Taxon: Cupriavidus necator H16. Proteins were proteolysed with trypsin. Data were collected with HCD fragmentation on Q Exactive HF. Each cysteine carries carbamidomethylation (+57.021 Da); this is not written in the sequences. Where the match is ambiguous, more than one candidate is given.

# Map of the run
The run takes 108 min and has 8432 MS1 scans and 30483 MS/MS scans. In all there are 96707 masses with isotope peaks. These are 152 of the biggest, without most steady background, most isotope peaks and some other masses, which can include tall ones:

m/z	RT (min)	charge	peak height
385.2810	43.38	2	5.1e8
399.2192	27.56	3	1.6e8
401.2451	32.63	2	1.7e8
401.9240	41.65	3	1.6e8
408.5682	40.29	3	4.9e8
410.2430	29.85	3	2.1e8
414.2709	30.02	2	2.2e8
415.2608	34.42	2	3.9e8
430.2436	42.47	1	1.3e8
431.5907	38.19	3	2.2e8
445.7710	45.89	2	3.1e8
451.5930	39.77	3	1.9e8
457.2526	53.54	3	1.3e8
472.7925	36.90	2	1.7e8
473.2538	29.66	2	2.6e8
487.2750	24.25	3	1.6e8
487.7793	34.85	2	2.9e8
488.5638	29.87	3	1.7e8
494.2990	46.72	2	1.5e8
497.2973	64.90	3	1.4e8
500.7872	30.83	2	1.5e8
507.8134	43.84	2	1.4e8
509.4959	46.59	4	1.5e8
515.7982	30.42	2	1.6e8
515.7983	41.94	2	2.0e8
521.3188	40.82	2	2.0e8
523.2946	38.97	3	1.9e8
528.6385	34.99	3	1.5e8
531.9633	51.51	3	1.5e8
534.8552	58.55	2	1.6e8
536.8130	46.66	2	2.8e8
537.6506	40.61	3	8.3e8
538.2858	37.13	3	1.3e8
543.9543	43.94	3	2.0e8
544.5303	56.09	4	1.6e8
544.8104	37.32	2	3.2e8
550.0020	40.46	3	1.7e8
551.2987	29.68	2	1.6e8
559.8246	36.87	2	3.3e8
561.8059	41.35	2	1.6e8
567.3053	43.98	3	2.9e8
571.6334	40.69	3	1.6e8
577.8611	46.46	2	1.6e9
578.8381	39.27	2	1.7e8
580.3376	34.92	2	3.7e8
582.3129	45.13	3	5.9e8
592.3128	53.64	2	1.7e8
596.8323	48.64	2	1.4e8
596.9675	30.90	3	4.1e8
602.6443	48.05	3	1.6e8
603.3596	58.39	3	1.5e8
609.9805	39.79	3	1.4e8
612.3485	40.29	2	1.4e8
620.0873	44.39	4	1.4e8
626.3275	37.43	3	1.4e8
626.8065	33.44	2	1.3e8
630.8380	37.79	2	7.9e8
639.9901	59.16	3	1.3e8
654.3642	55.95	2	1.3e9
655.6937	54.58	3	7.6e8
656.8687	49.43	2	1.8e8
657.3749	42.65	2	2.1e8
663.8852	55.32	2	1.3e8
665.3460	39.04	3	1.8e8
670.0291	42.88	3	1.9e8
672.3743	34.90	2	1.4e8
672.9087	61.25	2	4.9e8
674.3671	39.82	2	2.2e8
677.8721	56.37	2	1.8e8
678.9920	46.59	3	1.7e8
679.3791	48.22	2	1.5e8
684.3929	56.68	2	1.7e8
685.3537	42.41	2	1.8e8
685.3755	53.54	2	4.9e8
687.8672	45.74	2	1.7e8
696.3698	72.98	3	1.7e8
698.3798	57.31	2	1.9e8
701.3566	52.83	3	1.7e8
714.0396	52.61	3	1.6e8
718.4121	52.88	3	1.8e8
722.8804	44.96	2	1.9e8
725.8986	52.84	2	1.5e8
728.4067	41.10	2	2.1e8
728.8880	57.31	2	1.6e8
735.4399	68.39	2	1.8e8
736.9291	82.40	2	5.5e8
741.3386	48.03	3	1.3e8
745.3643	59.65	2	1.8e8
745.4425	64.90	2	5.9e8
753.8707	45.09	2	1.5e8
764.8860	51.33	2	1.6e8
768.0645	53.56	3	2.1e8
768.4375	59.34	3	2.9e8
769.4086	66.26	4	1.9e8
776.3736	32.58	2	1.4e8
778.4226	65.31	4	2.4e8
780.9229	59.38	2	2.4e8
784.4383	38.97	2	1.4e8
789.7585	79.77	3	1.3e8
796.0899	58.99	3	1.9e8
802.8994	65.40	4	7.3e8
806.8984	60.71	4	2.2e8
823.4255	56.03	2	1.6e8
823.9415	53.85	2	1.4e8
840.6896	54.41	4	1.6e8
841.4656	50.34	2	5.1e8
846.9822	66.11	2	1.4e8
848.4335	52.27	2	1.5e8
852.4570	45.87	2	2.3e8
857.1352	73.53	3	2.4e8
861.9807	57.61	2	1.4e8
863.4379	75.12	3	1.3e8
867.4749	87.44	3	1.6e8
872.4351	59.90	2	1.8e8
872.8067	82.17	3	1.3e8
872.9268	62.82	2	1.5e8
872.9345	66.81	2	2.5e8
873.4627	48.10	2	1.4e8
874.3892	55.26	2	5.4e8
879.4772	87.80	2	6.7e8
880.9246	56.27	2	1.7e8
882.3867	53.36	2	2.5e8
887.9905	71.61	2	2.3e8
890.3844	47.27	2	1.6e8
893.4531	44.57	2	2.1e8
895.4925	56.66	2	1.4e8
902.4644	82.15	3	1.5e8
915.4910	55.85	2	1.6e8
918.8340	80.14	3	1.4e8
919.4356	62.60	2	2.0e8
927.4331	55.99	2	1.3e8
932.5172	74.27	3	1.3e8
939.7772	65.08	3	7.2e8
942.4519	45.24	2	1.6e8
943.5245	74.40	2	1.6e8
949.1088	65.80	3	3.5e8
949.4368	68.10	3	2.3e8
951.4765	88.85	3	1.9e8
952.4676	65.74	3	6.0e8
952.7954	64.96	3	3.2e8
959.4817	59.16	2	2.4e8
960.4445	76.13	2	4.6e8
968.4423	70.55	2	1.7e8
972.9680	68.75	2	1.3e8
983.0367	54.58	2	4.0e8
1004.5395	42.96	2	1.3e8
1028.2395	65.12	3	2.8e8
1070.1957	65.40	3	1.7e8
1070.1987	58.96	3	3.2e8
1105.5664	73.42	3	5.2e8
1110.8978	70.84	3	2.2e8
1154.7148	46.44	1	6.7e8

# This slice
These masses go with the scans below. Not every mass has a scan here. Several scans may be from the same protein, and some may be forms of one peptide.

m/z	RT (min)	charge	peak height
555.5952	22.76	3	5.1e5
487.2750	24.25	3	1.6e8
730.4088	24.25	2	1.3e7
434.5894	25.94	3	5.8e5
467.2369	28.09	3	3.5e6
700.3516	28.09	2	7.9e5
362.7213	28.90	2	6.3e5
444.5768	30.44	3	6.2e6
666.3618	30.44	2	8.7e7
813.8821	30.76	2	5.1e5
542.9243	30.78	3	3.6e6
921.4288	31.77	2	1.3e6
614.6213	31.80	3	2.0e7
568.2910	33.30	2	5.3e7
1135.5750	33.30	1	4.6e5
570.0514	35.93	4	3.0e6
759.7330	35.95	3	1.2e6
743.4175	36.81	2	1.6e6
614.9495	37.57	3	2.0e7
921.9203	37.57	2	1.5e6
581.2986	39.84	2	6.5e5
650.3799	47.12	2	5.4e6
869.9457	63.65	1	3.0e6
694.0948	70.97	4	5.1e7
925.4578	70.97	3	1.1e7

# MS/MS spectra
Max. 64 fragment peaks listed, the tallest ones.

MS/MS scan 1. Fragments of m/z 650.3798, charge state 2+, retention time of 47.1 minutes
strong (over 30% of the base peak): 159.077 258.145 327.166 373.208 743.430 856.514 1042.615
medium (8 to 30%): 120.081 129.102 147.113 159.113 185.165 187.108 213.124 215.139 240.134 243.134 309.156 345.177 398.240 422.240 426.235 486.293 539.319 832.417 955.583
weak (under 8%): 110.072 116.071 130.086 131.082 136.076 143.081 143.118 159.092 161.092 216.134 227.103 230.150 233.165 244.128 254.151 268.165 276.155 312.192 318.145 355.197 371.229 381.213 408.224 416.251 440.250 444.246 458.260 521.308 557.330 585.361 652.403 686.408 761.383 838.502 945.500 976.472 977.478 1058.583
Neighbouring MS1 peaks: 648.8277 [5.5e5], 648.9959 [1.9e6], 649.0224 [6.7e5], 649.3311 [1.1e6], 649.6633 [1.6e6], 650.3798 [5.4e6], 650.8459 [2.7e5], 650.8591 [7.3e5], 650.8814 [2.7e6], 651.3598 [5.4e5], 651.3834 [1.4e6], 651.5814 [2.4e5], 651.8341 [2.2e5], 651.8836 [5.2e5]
Match: TGVSVLGTVLPEK
Certainty: 99%
Next best: none
From: 2-methylcitrate synthase (prpC, Q937N9)
Peak annotations: 129.102 y1-H2O+ | 130.086 y1-NH3+ | 131.082 a2+ | 147.113 y1+ | 159.077 b2+ | 159.113 internal VS-CO | 187.108 internal VS | 227.103 internal PE | 230.150 a3+ | 240.134 b3-H2O+ | 244.128 internal GVS | 258.145 b3+ | 276.155 y2+ | 327.166 b4-H2O+ | 345.177 b4+ | 355.197 y3-H2O+ | 371.229 internal VLGT | 373.208 y3+ | 416.251 a5+ | 426.235 b5-H2O+ | 444.246 b5+ | 486.293 y4+ | 539.319 b6-H2O+ | 557.330 b6+ | 585.361 y5+ | 686.408 y6+ | 743.430 y7+ | 838.502 y8-H2O+ | 856.514 y8+ | 955.583 y9+ | 1042.615 y10+

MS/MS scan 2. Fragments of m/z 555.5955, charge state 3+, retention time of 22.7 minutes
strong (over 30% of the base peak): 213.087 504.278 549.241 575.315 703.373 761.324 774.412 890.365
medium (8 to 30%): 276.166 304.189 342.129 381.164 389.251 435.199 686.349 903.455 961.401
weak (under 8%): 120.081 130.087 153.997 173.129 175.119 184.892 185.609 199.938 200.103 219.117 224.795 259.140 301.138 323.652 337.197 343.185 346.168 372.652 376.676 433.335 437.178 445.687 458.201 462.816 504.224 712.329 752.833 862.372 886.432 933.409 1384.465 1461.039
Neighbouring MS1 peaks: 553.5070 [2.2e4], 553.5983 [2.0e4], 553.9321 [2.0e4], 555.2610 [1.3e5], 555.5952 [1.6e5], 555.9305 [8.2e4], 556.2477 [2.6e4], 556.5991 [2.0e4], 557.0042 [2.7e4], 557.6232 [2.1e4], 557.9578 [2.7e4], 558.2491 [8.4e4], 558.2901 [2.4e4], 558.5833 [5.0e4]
Match: RYDNPDEAQADITR isolated at M+1
Certainty: 99%
Next best: none
From: 2-methylcitrate synthase (prpC, Q937N9)
Peak annotations: 175.119 y1+ | 200.103 internal AQ | 213.087 internal PD | 259.140 y2-NH3+ | 276.166 y2+ | 323.652 b5++ | 342.129 internal PDE | 343.185 y6-H2O++ | 372.652 b6-NH3++ | 381.164 b6++ | 389.251 y3+ | 435.199 b3+ | 445.687 b7++ | 504.278 y4+ | 549.241 b4+ | 575.315 y5+ | 686.349 y6-NH3+ | 703.373 y6+ | 761.324 b6+ | 774.412 y7+ | 862.372 a7+ | 886.432 y8-NH3+ | 890.365 b7+ | 903.455 y8+ | 933.409 a8+ | 961.401 b8+

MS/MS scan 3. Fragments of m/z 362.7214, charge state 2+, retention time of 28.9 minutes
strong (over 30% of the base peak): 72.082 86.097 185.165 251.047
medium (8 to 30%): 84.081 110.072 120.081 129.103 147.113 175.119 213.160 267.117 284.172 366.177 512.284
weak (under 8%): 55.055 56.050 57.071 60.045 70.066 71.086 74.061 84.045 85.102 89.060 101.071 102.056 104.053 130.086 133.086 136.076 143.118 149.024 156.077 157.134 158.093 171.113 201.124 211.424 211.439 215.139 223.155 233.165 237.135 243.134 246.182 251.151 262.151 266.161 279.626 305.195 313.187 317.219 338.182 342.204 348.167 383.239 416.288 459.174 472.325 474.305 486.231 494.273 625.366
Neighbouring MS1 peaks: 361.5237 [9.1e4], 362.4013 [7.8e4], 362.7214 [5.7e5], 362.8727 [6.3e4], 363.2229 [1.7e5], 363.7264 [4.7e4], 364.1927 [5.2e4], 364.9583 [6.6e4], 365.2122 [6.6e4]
Match: not identified

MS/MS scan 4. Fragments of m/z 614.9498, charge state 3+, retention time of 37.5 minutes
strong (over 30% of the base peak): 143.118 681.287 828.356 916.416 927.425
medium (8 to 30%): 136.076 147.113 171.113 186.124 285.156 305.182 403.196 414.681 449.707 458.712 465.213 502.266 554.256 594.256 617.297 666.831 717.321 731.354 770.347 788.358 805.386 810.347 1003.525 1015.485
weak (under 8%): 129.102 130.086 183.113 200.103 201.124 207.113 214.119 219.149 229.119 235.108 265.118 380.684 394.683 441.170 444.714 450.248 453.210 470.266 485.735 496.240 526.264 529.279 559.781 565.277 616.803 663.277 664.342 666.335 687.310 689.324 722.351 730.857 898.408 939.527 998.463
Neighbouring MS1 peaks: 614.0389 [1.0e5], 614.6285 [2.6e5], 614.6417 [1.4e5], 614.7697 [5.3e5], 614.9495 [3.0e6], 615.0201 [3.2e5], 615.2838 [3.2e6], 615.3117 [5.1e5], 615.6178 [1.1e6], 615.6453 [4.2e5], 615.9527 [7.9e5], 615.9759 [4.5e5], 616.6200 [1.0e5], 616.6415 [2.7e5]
Match: TN(deam)SHIYAQVFSECGTK
Certainty: 95%
Next best: none
From: Large ribosomal subunit protein uL18 (rplR, Q0K635)
Peak annotations: 129.102 y1-H2O+ | 130.086 y1-NH3+ | 136.076 immonium Y | 147.113 y1+ | 200.103 internal AQ | 207.113 internal YA-CO | 235.108 internal YA | 305.182 y3+ | 394.683 b7++ | 414.681 y7++ | 441.170 b4+ | 449.707 b8-H2O++ | 453.210 internal N(deam)SHI | 458.712 b8++ | 465.213 y4+ | 526.264 a5+ | 554.256 b5+ | 594.256 y5+ | 663.277 y6-H2O+ | 681.287 y6+ | 689.324 a6+ | 717.321 b6+ | 770.347 b7-H2O+ | 788.358 b7+ | 810.347 y7-H2O+ | 828.356 y7+ | 898.408 b8-H2O+ | 916.416 b8+ | 927.425 y8+ | 998.463 b9-NH3+ | 1015.485 b9+

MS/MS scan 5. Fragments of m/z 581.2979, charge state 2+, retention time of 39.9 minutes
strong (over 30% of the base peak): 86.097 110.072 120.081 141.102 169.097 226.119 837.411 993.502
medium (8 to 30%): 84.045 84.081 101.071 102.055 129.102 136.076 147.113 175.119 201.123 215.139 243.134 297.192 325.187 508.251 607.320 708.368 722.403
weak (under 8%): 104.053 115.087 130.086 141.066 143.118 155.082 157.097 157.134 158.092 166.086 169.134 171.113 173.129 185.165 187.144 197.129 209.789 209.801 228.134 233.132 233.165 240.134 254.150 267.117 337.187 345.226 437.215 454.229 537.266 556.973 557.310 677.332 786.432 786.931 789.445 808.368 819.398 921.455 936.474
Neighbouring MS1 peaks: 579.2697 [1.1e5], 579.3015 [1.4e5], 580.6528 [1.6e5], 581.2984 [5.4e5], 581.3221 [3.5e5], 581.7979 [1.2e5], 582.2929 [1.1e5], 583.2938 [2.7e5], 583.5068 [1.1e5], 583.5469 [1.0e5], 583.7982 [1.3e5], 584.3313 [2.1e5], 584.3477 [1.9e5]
Match: (+26)-AAGVETVAFDR
Certainty: 85%
Next best: none
From: Large ribosomal subunit protein uL18 (rplR, Q0K635)
Peak annotations: 84.045 immonium E-H2O | 102.055 immonium E | 120.081 immonium F | 129.102 internal GV-CO | 141.102 a2+ | 143.118 internal VA-CO | 157.097 internal GV | 158.092 y1-NH3+ | 169.097 b2+ | 171.113 internal VA | 173.129 internal TV-CO | 175.119 y1+ | 201.123 internal TV | 226.119 b3+ | 228.134 internal AGV | 297.192 a4+ | 325.187 b4+ | 437.215 y3+ | 454.229 b5+ | 508.251 y4+ | 537.266 b6-H2O+ | 607.320 y5+ | 708.368 y6+ | 819.398 y7-H2O+ | 837.411 y7+ | 936.474 y8+ | 993.502 y9+

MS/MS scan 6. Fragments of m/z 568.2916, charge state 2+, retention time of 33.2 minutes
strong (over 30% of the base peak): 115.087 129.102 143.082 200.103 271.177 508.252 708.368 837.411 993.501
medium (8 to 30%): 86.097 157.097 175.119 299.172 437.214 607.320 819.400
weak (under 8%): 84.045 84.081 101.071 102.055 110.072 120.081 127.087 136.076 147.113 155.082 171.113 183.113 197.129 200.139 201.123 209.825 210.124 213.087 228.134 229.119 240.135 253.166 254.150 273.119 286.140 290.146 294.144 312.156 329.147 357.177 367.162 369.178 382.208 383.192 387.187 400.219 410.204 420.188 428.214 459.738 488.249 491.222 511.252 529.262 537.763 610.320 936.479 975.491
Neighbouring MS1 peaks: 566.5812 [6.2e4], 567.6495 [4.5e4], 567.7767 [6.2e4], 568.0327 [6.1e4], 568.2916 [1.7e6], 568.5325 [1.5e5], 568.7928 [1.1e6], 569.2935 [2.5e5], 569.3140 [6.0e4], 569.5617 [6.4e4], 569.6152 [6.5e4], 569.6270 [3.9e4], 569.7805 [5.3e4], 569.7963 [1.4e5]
Compared with scan 5, this peptide measures about 26.01 Da lighter. Shared peaks include that scan's y1+, y3+, y4+, y5+, y6+, y7+, y8+ and y9+. Shifted by that mass: that scan's b2+ to 143.082, b3+ to 200.103, b4+ to 299.172, b5+ to 428.214.
Match: AAGVETVAFDR
Certainty: 99%
Next best: none
From: Large ribosomal subunit protein uL18 (rplR, Q0K635)
Peak annotations: 84.045 immonium E-H2O | 102.055 immonium E | 115.087 a2+ | 120.081 immonium F | 129.102 internal GV-CO | 143.082 b2+ | 157.097 internal GV | 171.113 internal VA | 175.119 y1+ | 183.113 internal TV-H2O | 200.103 b3+ | 201.123 internal TV | 228.134 internal AGV | 229.119 internal VE | 271.177 a4+ | 273.119 y2-NH3+ | 286.140 internal GVE | 290.146 y2+ | 299.172 b4+ | 357.177 internal AGVE | 387.187 internal GVET | 400.219 a5+ | 410.204 b5-H2O+ | 420.188 y3-NH3+ | 428.214 b5+ | 437.214 y3+ | 459.738 y8-H2O++ | 488.249 y9-H2O++ | 491.222 y4-NH3+ | 508.252 y4+ | 511.252 b6-H2O+ | 529.262 b6+ | 607.320 y5+ | 610.320 b7-H2O+ | 708.368 y6+ | 819.400 y7-H2O+ | 837.411 y7+ | 936.479 y8+ | 975.491 y9-H2O+ | 993.501 y9+

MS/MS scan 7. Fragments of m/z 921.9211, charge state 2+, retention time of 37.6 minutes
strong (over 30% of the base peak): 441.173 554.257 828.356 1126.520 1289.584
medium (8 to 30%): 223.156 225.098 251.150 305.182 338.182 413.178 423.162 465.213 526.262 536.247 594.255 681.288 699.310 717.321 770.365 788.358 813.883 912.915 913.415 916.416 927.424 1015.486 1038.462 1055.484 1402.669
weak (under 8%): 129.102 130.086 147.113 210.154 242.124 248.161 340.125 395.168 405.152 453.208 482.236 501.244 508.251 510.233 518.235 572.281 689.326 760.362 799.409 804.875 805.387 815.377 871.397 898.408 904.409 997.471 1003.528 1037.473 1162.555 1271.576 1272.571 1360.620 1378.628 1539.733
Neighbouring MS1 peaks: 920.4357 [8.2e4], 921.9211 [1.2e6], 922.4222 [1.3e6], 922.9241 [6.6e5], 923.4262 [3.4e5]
Same neutral mass as scan 4, in a different charge state and at about the same time. Shared peaks include scan 4's b9+, y1+, y3+, y4+, y5+, y6+, y7+ and y8+.
Match: TN(deam)SHIYAQVFSECGTK
Certainty: 99%
Next best: none
From: Large ribosomal subunit protein uL18 (rplR, Q0K635)
Peak annotations: 129.102 y1-H2O+ | 130.086 y1-NH3+ | 147.113 y1+ | 223.156 internal HI-CO | 225.098 internal SH | 248.161 y2+ | 251.150 internal HI | 305.182 y3+ | 338.182 internal SHI | 340.125 internal N(deam)SH | 413.178 a4+ | 423.162 b4-H2O+ | 441.173 b4+ | 453.208 internal N(deam)SHI | 465.213 y4+ | 501.244 internal SHIY | 508.251 b9++ | 526.262 a5+ | 536.247 b5-H2O+ | 554.257 b5+ | 594.255 y5+ | 681.288 y6+ | 689.326 a6+ | 699.310 b6-H2O+ | 717.321 b6+ | 760.362 a7+ | 770.365 y13++ | 788.358 b7+ | 804.875 y14-H2O++ | 813.883 y14++ | 828.356 y7+ | 871.397 y15++ | 898.408 b8-H2O+ | 912.915 precursor-H2O++ | 913.415 precursor-NH3++ | 916.416 b8+ | 927.424 y8+ | 997.471 b9-H2O+ | 1015.486 b9+ | 1037.473 y9-H2O+ | 1038.462 y9-NH3+ | 1055.484 y9+ | 1126.520 y10+ | 1162.555 b10+ | 1271.576 y11-H2O+ | 1272.571 y11-H2O+ iso1 | 1289.584 y11+ | 1360.620 b12-H2O+ | 1378.628 b12+ | 1402.669 y12+ | 1539.733 y13+

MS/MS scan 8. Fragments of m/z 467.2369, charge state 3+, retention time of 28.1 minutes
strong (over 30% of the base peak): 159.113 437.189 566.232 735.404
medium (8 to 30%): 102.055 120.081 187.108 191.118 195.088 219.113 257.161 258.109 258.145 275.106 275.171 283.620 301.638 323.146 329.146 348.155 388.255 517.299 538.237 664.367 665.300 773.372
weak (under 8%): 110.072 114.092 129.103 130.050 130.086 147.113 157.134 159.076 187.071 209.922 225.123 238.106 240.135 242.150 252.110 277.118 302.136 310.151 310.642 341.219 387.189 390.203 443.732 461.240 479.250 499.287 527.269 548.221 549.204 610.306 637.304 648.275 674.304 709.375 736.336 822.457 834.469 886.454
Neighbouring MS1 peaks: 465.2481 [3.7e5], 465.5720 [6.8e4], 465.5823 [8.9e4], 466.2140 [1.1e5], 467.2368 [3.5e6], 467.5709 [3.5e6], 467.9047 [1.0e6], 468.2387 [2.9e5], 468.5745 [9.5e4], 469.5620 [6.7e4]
Match: HGGANEVAFEIQK
Certainty: 99%
Next best: none
From: 2-methylcitrate synthase (prpC, Q937N9)
Peak annotations: 102.055 immonium E | 110.072 immonium H | 120.081 immonium F | 129.103 y1-H2O+ | 130.086 y1-NH3+ | 147.113 y1+ | 191.118 internal AF-CO | 195.088 b2+ | 219.113 internal AF | 242.150 internal IQ | 252.110 b3+ | 257.161 y2-H2O+ | 258.145 y2-NH3+ | 275.106 b6-NH3++ | 275.171 y2+ | 277.118 internal FE | 283.620 b6++ | 323.146 b4+ | 348.155 internal AFE | 388.255 y3+ | 390.203 internal FEI | 437.189 b5+ | 461.240 internal AFEI | 499.287 y4-H2O+ | 517.299 y4+ | 538.237 a6+ | 548.221 b6-H2O+ | 549.204 b6-NH3+ | 566.232 b6+ | 637.304 a7+ | 648.275 b7-NH3+ | 664.367 y5+ | 665.300 b7+ | 735.404 y6+ | 736.336 b8+ | 834.469 y7+
Looks chimeric with: SVDAAAIVM(ox)GTHGR/3 at m/z 467.57, with 187.108 b2+ | 302.136 b3+ | 527.269 y5+ | 674.304 y6+ | 773.372 y7+ | 886.454 y8+

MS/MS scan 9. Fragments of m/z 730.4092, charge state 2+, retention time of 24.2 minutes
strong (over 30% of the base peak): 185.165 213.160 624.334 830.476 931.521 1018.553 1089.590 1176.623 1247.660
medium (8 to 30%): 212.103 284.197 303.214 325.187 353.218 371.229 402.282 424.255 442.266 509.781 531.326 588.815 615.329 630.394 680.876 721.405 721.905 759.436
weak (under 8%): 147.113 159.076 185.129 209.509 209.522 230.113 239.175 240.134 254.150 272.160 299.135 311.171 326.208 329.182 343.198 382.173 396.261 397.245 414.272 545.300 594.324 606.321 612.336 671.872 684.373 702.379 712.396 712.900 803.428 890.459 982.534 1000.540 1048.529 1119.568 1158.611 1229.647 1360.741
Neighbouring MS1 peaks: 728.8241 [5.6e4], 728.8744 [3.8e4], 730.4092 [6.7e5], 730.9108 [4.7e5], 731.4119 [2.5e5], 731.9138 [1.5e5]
Match: VLASASTAEVEVRK
Certainty: 99%
Next best: none
From: Large ribosomal subunit protein uL18 (rplR, Q0K635)
Peak annotations: 147.113 y1+ | 159.076 internal AS | 185.129 internal LA | 185.165 a2+ | 212.103 internal ASA-H2O | 213.160 b2+ | 230.113 internal ASA | 254.150 internal LAS-H2O | 272.160 internal LAS | 284.197 b3+ | 303.214 y2+ | 343.198 internal LASA | 353.218 b4-H2O+ | 371.229 b4+ | 402.282 y3+ | 414.272 a5+ | 424.255 b5-H2O+ | 442.266 b5+ | 509.781 y9++ | 531.326 y4+ | 545.300 y10++ | 588.815 y11++ | 612.336 b7-H2O+ | 615.329 y12-H2O++ | 624.334 y12++ | 630.394 y5+ | 671.872 y13-H2O++ | 680.876 y13++ | 721.405 precursor-H2O++ | 721.905 precursor-H2O++ iso1 | 759.436 y6+ | 830.476 y7+ | 931.521 y8+ | 1000.540 y9-H2O+ | 1018.553 y9+ | 1089.590 y10+ | 1158.611 y11-H2O+ | 1176.623 y11+ | 1229.647 y12-H2O+ | 1247.660 y12+ | 1360.741 y13+

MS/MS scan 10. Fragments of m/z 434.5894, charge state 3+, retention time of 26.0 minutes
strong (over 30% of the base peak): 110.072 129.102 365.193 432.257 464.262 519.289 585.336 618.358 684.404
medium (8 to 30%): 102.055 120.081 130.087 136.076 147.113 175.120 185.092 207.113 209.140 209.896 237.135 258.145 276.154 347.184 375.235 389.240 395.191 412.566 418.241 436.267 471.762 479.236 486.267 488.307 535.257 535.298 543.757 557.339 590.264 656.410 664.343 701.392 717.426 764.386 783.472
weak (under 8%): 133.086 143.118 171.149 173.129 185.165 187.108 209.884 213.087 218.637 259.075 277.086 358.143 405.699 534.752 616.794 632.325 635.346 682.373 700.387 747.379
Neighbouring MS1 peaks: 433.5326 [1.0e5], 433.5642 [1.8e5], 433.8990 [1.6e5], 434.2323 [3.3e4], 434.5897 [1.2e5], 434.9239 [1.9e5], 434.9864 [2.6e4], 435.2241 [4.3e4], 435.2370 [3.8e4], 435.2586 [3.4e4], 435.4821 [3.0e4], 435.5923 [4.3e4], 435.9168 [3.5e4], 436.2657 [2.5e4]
Match: TGVSVLGTVLPEK isolated at M+2
Certainty: 45%
Next best: none
From: 2-methylcitrate synthase (prpC, Q937N9), if the peptide is right
Peak annotations: 102.055 immonium E | 129.102 y1-H2O+ | 130.087 y1-NH3+ | 147.113 y1+ | 187.108 y3++ | 258.145 b3+ | 276.154 y2+

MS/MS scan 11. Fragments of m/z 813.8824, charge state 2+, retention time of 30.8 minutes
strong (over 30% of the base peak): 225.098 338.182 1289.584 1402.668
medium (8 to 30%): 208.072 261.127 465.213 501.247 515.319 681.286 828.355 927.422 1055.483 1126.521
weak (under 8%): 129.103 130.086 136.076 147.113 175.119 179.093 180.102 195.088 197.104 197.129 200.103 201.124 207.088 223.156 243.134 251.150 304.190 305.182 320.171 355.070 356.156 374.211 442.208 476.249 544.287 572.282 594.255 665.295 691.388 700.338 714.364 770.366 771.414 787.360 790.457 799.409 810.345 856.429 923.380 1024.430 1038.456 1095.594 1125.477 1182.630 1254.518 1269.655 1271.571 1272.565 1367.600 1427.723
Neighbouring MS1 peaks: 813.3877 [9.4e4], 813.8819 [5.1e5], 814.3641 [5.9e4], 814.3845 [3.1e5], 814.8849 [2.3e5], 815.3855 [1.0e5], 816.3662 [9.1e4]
Against scan 4, the neutral mass is about 216.08 Da lighter. Shared peaks include that scan's y1+, y3+, y4+, y5+, y6+, y7+ and y8+. Moved by the same mass: that scan's b4+ to 225.098 (b2+ here), b5+ to 338.182 (b3+ here), b6+ to 501.247 (b4+ here), b7+ to 572.282 (b5+ here), b8+ to 700.338 (b6+ here).
Match: SHIYAQVFSECGTK
Certainty: 99%
Next best: none
From: Large ribosomal subunit protein uL18 (rplR, Q0K635)
Peak annotations: 129.103 y1-H2O+ | 130.086 y1-NH3+ | 136.076 immonium Y | 147.113 y1+ | 197.104 a2+ | 200.103 internal AQ | 207.088 b2-H2O+ | 223.156 internal HI-CO | 225.098 b2+ | 251.150 internal HI | 305.182 y3+ | 320.171 b3-H2O+ | 338.182 b3+ | 465.213 y4+ | 476.249 internal IYAQ | 501.247 b4+ | 544.287 a5+ | 572.282 b5+ | 594.255 y5+ | 681.286 y6+ | 700.338 b6+ | 770.366 y13++ | 771.414 a7+ | 799.409 b7+ | 810.345 y7-H2O+ | 828.355 y7+ | 927.422 y8+ | 1038.456 y9-NH3+ | 1055.483 y9+ | 1126.521 y10+ | 1271.571 y11-H2O+ | 1272.565 y11-NH3+ | 1289.584 y11+ | 1402.668 y12+

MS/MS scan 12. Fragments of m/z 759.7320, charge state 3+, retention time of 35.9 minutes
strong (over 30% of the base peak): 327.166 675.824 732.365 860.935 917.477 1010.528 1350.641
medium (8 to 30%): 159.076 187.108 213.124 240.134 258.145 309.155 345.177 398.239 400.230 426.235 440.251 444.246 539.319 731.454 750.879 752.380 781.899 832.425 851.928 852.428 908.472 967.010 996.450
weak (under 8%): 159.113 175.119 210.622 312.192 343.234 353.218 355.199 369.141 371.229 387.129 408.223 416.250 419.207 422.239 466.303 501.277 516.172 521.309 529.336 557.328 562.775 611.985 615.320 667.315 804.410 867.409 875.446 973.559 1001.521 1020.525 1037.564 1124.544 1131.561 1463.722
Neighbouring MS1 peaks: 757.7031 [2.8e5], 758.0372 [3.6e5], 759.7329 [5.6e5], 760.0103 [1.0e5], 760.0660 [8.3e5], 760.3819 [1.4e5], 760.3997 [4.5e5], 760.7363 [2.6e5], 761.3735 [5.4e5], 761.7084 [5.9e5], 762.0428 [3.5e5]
Relative to scan 1, this peptide measures about 977.43 Da heavier. Shared peaks include that scan's b2+, b3+, b4+, b5+ and b6+. Moved by the same mass: scan 1's y1+ to 1124.544 (y10+ here), y3+ to 1350.641 (y12+ here), y4+ to 1463.722 (y13+ here).
Match: TGVSVLGTVLPEKEDHNTPGAR
Certainty: 99%
Next best: none
From: 2-methylcitrate synthase (prpC, Q937N9)
Peak annotations: 159.076 b2+ | 159.113 internal VS-CO | 175.119 y1+ | 187.108 internal VS | 240.134 b3-H2O+ | 258.145 b3+ | 327.166 b4-H2O+ | 345.177 b4+ | 355.199 internal PEK | 371.229 internal VLGT | 400.230 y4+ | 416.250 a5+ | 426.235 b5-H2O+ | 444.246 b5+ | 501.277 y5+ | 529.336 a6+ | 539.319 b6-H2O+ | 557.328 b6+ | 562.775 y10++ | 615.320 y6+ | 667.315 y12-NH3++ | 675.824 y12++ | 732.365 y13++ | 752.380 y7+ | 781.899 y14++ | 832.425 y15++ | 851.928 y16-H2O++ | 852.428 y16-NH3++ | 860.935 y16++ | 867.409 y8+ | 908.472 y17-H2O++ | 917.477 y17++ | 967.010 y18++ | 996.450 y9+ | 1001.521 y19-H2O++ | 1010.528 y19++ | 1124.544 y10+ | 1350.641 y12+ | 1463.722 y13+

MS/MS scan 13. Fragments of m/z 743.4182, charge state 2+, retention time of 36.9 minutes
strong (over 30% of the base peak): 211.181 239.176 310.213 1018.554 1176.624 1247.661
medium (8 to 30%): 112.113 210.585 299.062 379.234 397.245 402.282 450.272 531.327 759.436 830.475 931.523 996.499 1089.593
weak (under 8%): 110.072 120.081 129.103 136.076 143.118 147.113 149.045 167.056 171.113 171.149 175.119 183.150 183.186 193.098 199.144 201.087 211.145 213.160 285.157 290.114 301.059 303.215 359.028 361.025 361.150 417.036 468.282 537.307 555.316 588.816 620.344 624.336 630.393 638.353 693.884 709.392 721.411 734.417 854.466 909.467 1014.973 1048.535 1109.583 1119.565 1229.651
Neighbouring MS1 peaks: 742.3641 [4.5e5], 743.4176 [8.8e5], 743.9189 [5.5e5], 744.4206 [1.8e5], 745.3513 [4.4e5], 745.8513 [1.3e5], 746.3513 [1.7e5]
Relative to scan 9, the neutral mass is about 26.02 Da heavier. The peaks in common include scan 9's y7+, y8+, y9+, y10+, y11+, y11++, y12+ and y12++. Shifted by that mass: that scan's b2+ to 239.176, b3+ to 310.213, b4+ to 397.245, b5+ to 468.282.
Match: (+26)-VLASASTAEVEVRK
Certainty: 60%
Next best: none
From: Large ribosomal subunit protein uL18 (rplR, Q0K635), if the peptide is right
Peak annotations: 129.103 y1-H2O+ | 147.113 y1+ | 201.087 internal AE | 211.181 a2+ | 239.176 b2+ | 303.215 y2+ | 310.213 b3+ | 379.234 b4-H2O+ | 397.245 b4+ | 402.282 y3+ | 450.272 b5-H2O+ | 468.282 b5+ | 531.327 y4+ | 537.307 b6-H2O+ | 555.316 b6+ | 588.816 y11++ | 624.336 y12++ | 630.393 y5+ | 638.353 b7-H2O+ | 709.392 b8-H2O+ | 734.417 precursor-H2O++ | 759.436 y6+ | 830.475 y7+ | 931.523 y8+ | 1018.554 y9+ | 1089.593 y10+ | 1176.624 y11+ | 1229.651 y12-H2O+ | 1247.661 y12+

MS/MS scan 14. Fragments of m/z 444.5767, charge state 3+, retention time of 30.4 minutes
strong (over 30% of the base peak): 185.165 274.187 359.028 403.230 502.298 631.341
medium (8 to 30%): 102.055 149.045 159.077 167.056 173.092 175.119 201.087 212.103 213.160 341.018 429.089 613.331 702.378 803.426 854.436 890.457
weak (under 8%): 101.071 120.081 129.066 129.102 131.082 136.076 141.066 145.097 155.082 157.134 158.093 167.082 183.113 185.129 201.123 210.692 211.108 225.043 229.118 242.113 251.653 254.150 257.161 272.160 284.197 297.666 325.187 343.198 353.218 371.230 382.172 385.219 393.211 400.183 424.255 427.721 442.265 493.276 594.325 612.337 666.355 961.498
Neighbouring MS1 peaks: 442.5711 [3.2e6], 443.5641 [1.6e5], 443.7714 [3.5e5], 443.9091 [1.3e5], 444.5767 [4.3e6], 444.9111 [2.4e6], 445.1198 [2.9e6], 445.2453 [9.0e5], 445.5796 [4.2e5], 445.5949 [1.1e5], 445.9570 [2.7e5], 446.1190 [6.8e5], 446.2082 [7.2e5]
Compared with scan 9, the neutral mass is about 128.10 Da lighter. The peaks in common include that scan's b2+, b3+, b4+ and b5+. Shifted by that mass: scan 9's y2+ to 175.119 (y1+ here), y3+ to 274.187 (y2+ here), y4+ to 403.230 (y3+ here), y5+ to 502.298 (y4+ here), y6+ to 631.341 (y5+ here).
Match: VLASASTAEVEVR
Certainty: 99%
Next best: none
From: Large ribosomal subunit protein uL18 (rplR, Q0K635)
Peak annotations: 102.055 immonium E | 131.082 internal AS-CO | 141.066 internal AS-H2O | 145.097 internal TA-CO | 155.082 internal TA-H2O | 157.134 internal LA-CO | 158.093 y1-NH3+ | 159.077 internal AS | 173.092 internal TA | 175.119 y1+ | 185.129 internal LA | 185.165 a2+ | 201.087 internal AE | 201.123 internal EV-CO | 211.108 internal EV-H2O | 213.160 b2+ | 229.118 internal EV | 251.653 y4++ | 254.150 internal LAS-H2O | 257.161 y2-NH3+ | 272.160 internal LAS | 274.187 y2+ | 284.197 b3+ | 343.198 internal LASA | 353.218 b4-H2O+ | 371.230 b4+ | 385.219 y3-H2O+ | 393.211 y7-H2O++ | 403.230 y3+ | 424.255 b5-H2O+ | 442.265 b5+ | 502.298 y4+ | 612.337 b7-H2O+ | 613.331 y5-H2O+ | 631.341 y5+ | 702.378 y6+ | 803.426 y7+ | 890.457 y8+ | 961.498 y9+

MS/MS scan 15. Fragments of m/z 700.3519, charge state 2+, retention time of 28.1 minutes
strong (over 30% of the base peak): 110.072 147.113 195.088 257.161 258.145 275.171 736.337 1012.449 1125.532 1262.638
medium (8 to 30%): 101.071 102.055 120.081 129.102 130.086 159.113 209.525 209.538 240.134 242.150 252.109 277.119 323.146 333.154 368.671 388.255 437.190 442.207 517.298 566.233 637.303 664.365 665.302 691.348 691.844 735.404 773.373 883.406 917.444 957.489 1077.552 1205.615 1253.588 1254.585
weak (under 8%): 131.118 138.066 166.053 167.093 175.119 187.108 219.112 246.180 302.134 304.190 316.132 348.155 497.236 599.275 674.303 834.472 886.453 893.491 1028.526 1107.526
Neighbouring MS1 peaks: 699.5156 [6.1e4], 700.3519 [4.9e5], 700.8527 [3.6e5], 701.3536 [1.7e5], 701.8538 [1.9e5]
Same neutral mass as scan 8, at another charge and at about the same time. Recurring here: scan 8's b8+, y1+, y2+, y3+, y4+, y5+, y6+ and y7+.
Match: HGGANEVAFEIQK
Certainty: 99%
Next best: none
From: 2-methylcitrate synthase (prpC, Q937N9)
Peak annotations: 101.071 immonium Q | 102.055 immonium E | 110.072 immonium H | 120.081 immonium F | 129.102 y1-H2O+ | 130.086 y1-NH3+ | 147.113 y1+ | 167.093 a2+ | 195.088 b2+ | 219.112 internal AF | 242.150 internal IQ | 252.109 b3+ | 257.161 y2-H2O+ | 258.145 y2-NH3+ | 275.171 y2+ | 277.119 internal FE | 323.146 b4+ | 333.154 b7++ | 348.155 internal AFE | 368.671 b8++ | 388.255 y3+ | 437.190 b5+ | 442.207 b9++ | 517.298 y4+ | 566.233 b6+ | 637.303 a7+ | 664.365 y5+ | 665.302 b7+ | 691.348 precursor-H2O++ | 691.844 precursor-NH3++ | 735.404 y6+ | 736.337 b8+ | 834.472 y7+ | 883.406 b9+ | 1012.449 b10+ | 1077.552 y9+ | 1107.526 b11-H2O+ | 1125.532 b11+ | 1205.615 y11+ | 1253.588 b12+ | 1254.585 b12+ iso1 | 1262.638 y12+

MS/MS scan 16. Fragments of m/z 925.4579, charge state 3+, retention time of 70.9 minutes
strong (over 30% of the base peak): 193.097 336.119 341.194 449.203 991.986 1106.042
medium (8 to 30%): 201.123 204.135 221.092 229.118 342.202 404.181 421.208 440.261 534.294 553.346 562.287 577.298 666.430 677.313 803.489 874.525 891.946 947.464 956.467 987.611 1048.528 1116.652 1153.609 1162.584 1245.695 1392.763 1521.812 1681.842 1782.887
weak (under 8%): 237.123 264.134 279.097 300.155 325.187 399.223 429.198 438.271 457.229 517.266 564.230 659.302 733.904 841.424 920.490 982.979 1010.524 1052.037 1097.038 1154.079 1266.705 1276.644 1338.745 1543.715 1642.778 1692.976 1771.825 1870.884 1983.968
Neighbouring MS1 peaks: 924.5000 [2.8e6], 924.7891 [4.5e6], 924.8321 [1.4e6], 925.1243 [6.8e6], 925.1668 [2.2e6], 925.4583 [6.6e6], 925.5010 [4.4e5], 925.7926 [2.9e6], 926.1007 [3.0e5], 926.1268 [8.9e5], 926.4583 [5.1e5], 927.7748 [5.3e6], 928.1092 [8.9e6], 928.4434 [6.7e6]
Match: GYDILDIAETCEFEEIAHLLVHGK isolated at M+2
Certainty: 99%
Next best: none
From: 2-methylcitrate synthase (prpC, Q937N9)
Peak annotations: 193.097 a2+ | 201.123 internal DI-CO | 204.135 y2+ | 221.092 b2+ | 229.118 internal DI | 279.097 internal YD | 300.155 internal DIA | 336.119 b3+ | 341.194 y3+ | 342.202 internal DIL | 421.208 a4+ | 429.198 internal DIAE | 440.261 y4+ | 449.203 b4+ | 457.229 internal DILD | 534.294 a5+ | 553.346 y5+ | 562.287 b5+ | 659.302 b6-H2O+ | 666.430 y6+ | 677.313 b6+ | 803.489 y7+ | 841.424 y14++ | 874.525 y8+ | 891.946 y15++ | 947.464 y16-H2O++ | 956.467 y16++ | 982.979 y17-H2O++ | 987.611 y9+ | 991.986 y17++ | 1048.528 y18++ | 1097.038 y19-H2O++ | 1106.042 y19++ | 1116.652 y10+ | 1154.079 y20-NH3++ | 1162.584 y20++ | 1245.695 y11+ | 1276.644 y22++ | 1392.763 y12+ | 1521.812 y13+ | 1681.842 y14+ | 1782.887 y15+

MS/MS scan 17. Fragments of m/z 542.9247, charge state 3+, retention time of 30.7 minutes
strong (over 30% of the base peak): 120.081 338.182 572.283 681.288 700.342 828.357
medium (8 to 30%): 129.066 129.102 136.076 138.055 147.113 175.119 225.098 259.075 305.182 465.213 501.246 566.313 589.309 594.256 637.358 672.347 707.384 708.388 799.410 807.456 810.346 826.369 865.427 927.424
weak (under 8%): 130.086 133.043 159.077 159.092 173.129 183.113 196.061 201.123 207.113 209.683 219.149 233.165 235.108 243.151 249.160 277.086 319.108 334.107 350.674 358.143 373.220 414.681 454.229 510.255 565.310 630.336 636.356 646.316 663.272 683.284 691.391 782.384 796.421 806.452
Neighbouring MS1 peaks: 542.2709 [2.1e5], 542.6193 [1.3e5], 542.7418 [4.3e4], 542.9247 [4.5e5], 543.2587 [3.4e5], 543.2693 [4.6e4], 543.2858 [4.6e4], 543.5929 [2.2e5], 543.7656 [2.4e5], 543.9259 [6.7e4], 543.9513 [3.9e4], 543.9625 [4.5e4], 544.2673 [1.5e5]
The same neutral mass as scan 11, in a different charge state and at about the same time. Recurring here: scan 11's b7+, y1+, y3+, y4+, y5+, y6+, y7+ and y8+.
Match: SHIYAQVFSECGTK
Certainty: 99%
Next best: none
From: Large ribosomal subunit protein uL18 (rplR, Q0K635)
Peak annotations: 120.081 immonium F | 129.102 y1-H2O+ | 130.086 y1-NH3+ | 133.043 immonium C(cam) | 136.076 immonium Y | 147.113 y1+ | 159.077 internal GT | 207.113 internal YA-CO | 225.098 b2+ | 235.108 internal YA | 305.182 y3+ | 319.108 internal CGT | 338.182 b3+ | 350.674 b6++ | 414.681 y7++ | 465.213 y4+ | 501.246 b4+ | 572.283 b5+ | 594.256 y5+ | 663.272 y6-H2O+ | 672.347 a6+ | 681.288 y6+ | 700.342 b6+ | 782.384 b7-NH3+ | 799.410 b7+ | 810.346 y7-H2O+ | 828.357 y7+ | 927.424 y8+

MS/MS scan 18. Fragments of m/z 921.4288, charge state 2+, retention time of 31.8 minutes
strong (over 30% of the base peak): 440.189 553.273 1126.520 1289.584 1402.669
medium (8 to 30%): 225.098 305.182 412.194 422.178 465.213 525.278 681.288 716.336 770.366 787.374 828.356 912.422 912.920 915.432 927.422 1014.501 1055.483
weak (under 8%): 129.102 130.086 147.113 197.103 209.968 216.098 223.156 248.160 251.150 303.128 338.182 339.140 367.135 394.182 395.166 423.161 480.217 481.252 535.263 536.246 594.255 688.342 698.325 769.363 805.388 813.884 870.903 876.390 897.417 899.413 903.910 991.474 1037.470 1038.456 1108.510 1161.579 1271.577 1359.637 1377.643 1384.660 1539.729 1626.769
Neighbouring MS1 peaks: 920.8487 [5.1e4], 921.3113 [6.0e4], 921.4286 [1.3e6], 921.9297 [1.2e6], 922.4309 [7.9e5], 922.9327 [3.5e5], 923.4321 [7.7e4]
Against scan 4, the neutral mass is about 0.98 Da lighter. Shared peaks include that scan's y1+, y3+, y4+, y5+, y6+, y7+ and y8+. Moved by the same mass: scan 4's b4+ to 440.189, b5+ to 553.273, b6+ to 716.336, b7+ to 787.374, b8+ to 915.432.
Match: TNSHIYAQVFSECGTK
Certainty: 99%
Next best: none
From: Large ribosomal subunit protein uL18 (rplR, Q0K635)
Peak annotations: 129.102 y1-H2O+ | 130.086 y1-NH3+ | 147.113 y1+ | 197.103 internal SH-CO | 216.098 b2+ | 223.156 internal HI-CO | 225.098 internal SH | 248.160 y2+ | 251.150 internal HI | 303.128 b3+ | 305.182 y3+ | 338.182 internal SHI | 339.140 internal NSH | 412.194 a4+ | 422.178 b4-H2O+ | 423.161 b4-NH3+ | 440.189 b4+ | 465.213 y4+ | 525.278 a5+ | 535.263 b5-H2O+ | 536.246 b5-NH3+ | 553.273 b5+ | 594.255 y5+ | 681.288 y6+ | 688.342 a6+ | 698.325 b6-H2O+ | 716.336 b6+ | 769.363 b7-H2O+ | 770.366 y13++ | 787.374 b7+ | 813.884 y14++ | 828.356 y7+ | 870.903 y15++ | 897.417 b8-H2O+ | 912.422 precursor-H2O++ | 912.920 precursor-NH3++ | 915.432 b8+ | 927.422 y8+ | 1014.501 b9+ | 1037.470 y9-H2O+ | 1038.456 y9-NH3+ | 1055.483 y9+ | 1108.510 y10-H2O+ | 1126.520 y10+ | 1161.579 b10+ | 1271.577 y11-H2O+ | 1289.584 y11+ | 1359.637 b12-H2O+ | 1377.643 b12+ | 1384.660 y12-H2O+ | 1402.669 y12+ | 1539.729 y13+ | 1626.769 y14+

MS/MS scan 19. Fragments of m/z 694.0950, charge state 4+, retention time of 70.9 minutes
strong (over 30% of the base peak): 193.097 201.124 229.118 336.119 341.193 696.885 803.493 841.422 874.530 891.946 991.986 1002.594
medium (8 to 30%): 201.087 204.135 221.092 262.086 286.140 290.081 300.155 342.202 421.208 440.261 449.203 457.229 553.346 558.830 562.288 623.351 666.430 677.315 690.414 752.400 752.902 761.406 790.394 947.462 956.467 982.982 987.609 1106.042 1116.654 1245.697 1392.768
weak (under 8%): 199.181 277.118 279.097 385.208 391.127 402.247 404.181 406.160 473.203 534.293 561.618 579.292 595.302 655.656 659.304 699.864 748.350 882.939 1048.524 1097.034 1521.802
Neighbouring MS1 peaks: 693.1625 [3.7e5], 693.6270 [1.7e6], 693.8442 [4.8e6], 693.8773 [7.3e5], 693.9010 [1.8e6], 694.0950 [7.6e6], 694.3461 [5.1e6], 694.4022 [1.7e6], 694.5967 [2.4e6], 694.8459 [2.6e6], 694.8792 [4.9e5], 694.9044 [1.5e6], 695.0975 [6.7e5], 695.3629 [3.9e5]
Match: GYDILDIAETCEFEEIAHLLVHGK isolated at M+1
Certainty: 99%
Next best: none
From: 2-methylcitrate synthase (prpC, Q937N9)
Peak annotations: 193.097 a2+ | 201.087 internal AE | 201.124 internal DI-CO | 204.135 y2+ | 221.092 b2+ | 229.118 internal DI | 262.086 internal TC | 277.118 internal EF | 279.097 internal YD | 290.081 internal CE | 300.155 internal DIA | 336.119 b3+ | 341.193 y3+ | 342.202 internal DIL | 391.127 internal ETC | 402.247 y7++ | 406.160 internal EFE | 421.208 a4+ | 440.261 y4+ | 449.203 b4+ | 457.229 internal DILD | 534.293 a5+ | 553.346 y5+ | 558.830 y10++ | 562.288 b5+ | 623.351 y11++ | 659.304 b6-H2O+ | 666.430 y6+ | 677.315 b6+ | 696.885 y12++ | 752.400 y13-H2O++ | 752.902 y13-H2O++ iso1 | 761.406 y13++ | 790.394 b7+ | 803.493 y7+ | 841.422 y14++ | 874.530 y8+ | 882.939 y15-H2O++ | 891.946 y15++ | 947.462 y16-H2O++ | 956.467 y16++ | 982.982 y17-H2O++ | 987.609 y9+ | 991.986 y17++ | 1048.524 y18++ | 1097.034 y19-H2O++ | 1106.042 y19++ | 1116.654 y10+ | 1245.697 y11+ | 1392.768 y12+ | 1521.802 y13+

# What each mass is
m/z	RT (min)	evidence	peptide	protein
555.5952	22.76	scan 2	RYDNPDEAQADITR isolated at M+1	prpC
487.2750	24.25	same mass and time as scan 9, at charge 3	VLASASTAEVEVRK	rplR
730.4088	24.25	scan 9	VLASASTAEVEVRK	rplR
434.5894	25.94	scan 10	TGVSVLGTVLPEK isolated at M+2 (only a guess)	prpC, if the peptide is right
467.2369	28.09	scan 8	HGGANEVAFEIQK	prpC
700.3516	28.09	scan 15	HGGANEVAFEIQK	prpC
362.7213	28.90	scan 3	unlabelled	-
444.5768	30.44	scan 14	VLASASTAEVEVR	rplR
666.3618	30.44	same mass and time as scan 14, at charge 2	VLASASTAEVEVR	rplR
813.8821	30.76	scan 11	SHIYAQVFSECGTK	rplR
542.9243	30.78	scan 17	SHIYAQVFSECGTK	rplR
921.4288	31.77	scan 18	TNSHIYAQVFSECGTK	rplR
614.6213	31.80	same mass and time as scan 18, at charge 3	TNSHIYAQVFSECGTK	rplR
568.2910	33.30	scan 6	AAGVETVAFDR	rplR
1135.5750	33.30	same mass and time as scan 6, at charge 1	AAGVETVAFDR	rplR
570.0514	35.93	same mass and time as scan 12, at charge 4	TGVSVLGTVLPEKEDHNTPGAR	prpC
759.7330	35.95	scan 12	TGVSVLGTVLPEKEDHNTPGAR	prpC
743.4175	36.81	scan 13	(+26)-VLASASTAEVEVRK (uncertain)	rplR, if the peptide is right
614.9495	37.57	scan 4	TN(deam)SHIYAQVFSECGTK	rplR
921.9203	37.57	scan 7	TN(deam)SHIYAQVFSECGTK	rplR
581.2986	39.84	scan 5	(+26)-AAGVETVAFDR	rplR
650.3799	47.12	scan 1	TGVSVLGTVLPEK	prpC
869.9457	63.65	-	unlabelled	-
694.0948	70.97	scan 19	GYDILDIAETCEFEEIAHLLVHGK isolated at M+1	prpC
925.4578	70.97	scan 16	GYDILDIAETCEFEEIAHLLVHGK isolated at M+2	prpC

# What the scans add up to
- Scans 1, 2, 8, 12, 15, 16 and 19: 5 peptides of 2-methylcitrate synthase (prpC, Q937N9). These scans cover residues 42-65, 108-129 and 231-257 of its 385 residues. Scan 10 may belong here too.
- Scans 4, 5, 6, 7, 9, 11, 14, 17 and 18: 5 peptides of Large ribosomal subunit protein uL18 (rplR, Q0K635). These scans cover residues 32-61 and 86-96 of its 119 residues. Scan 13 may belong here too.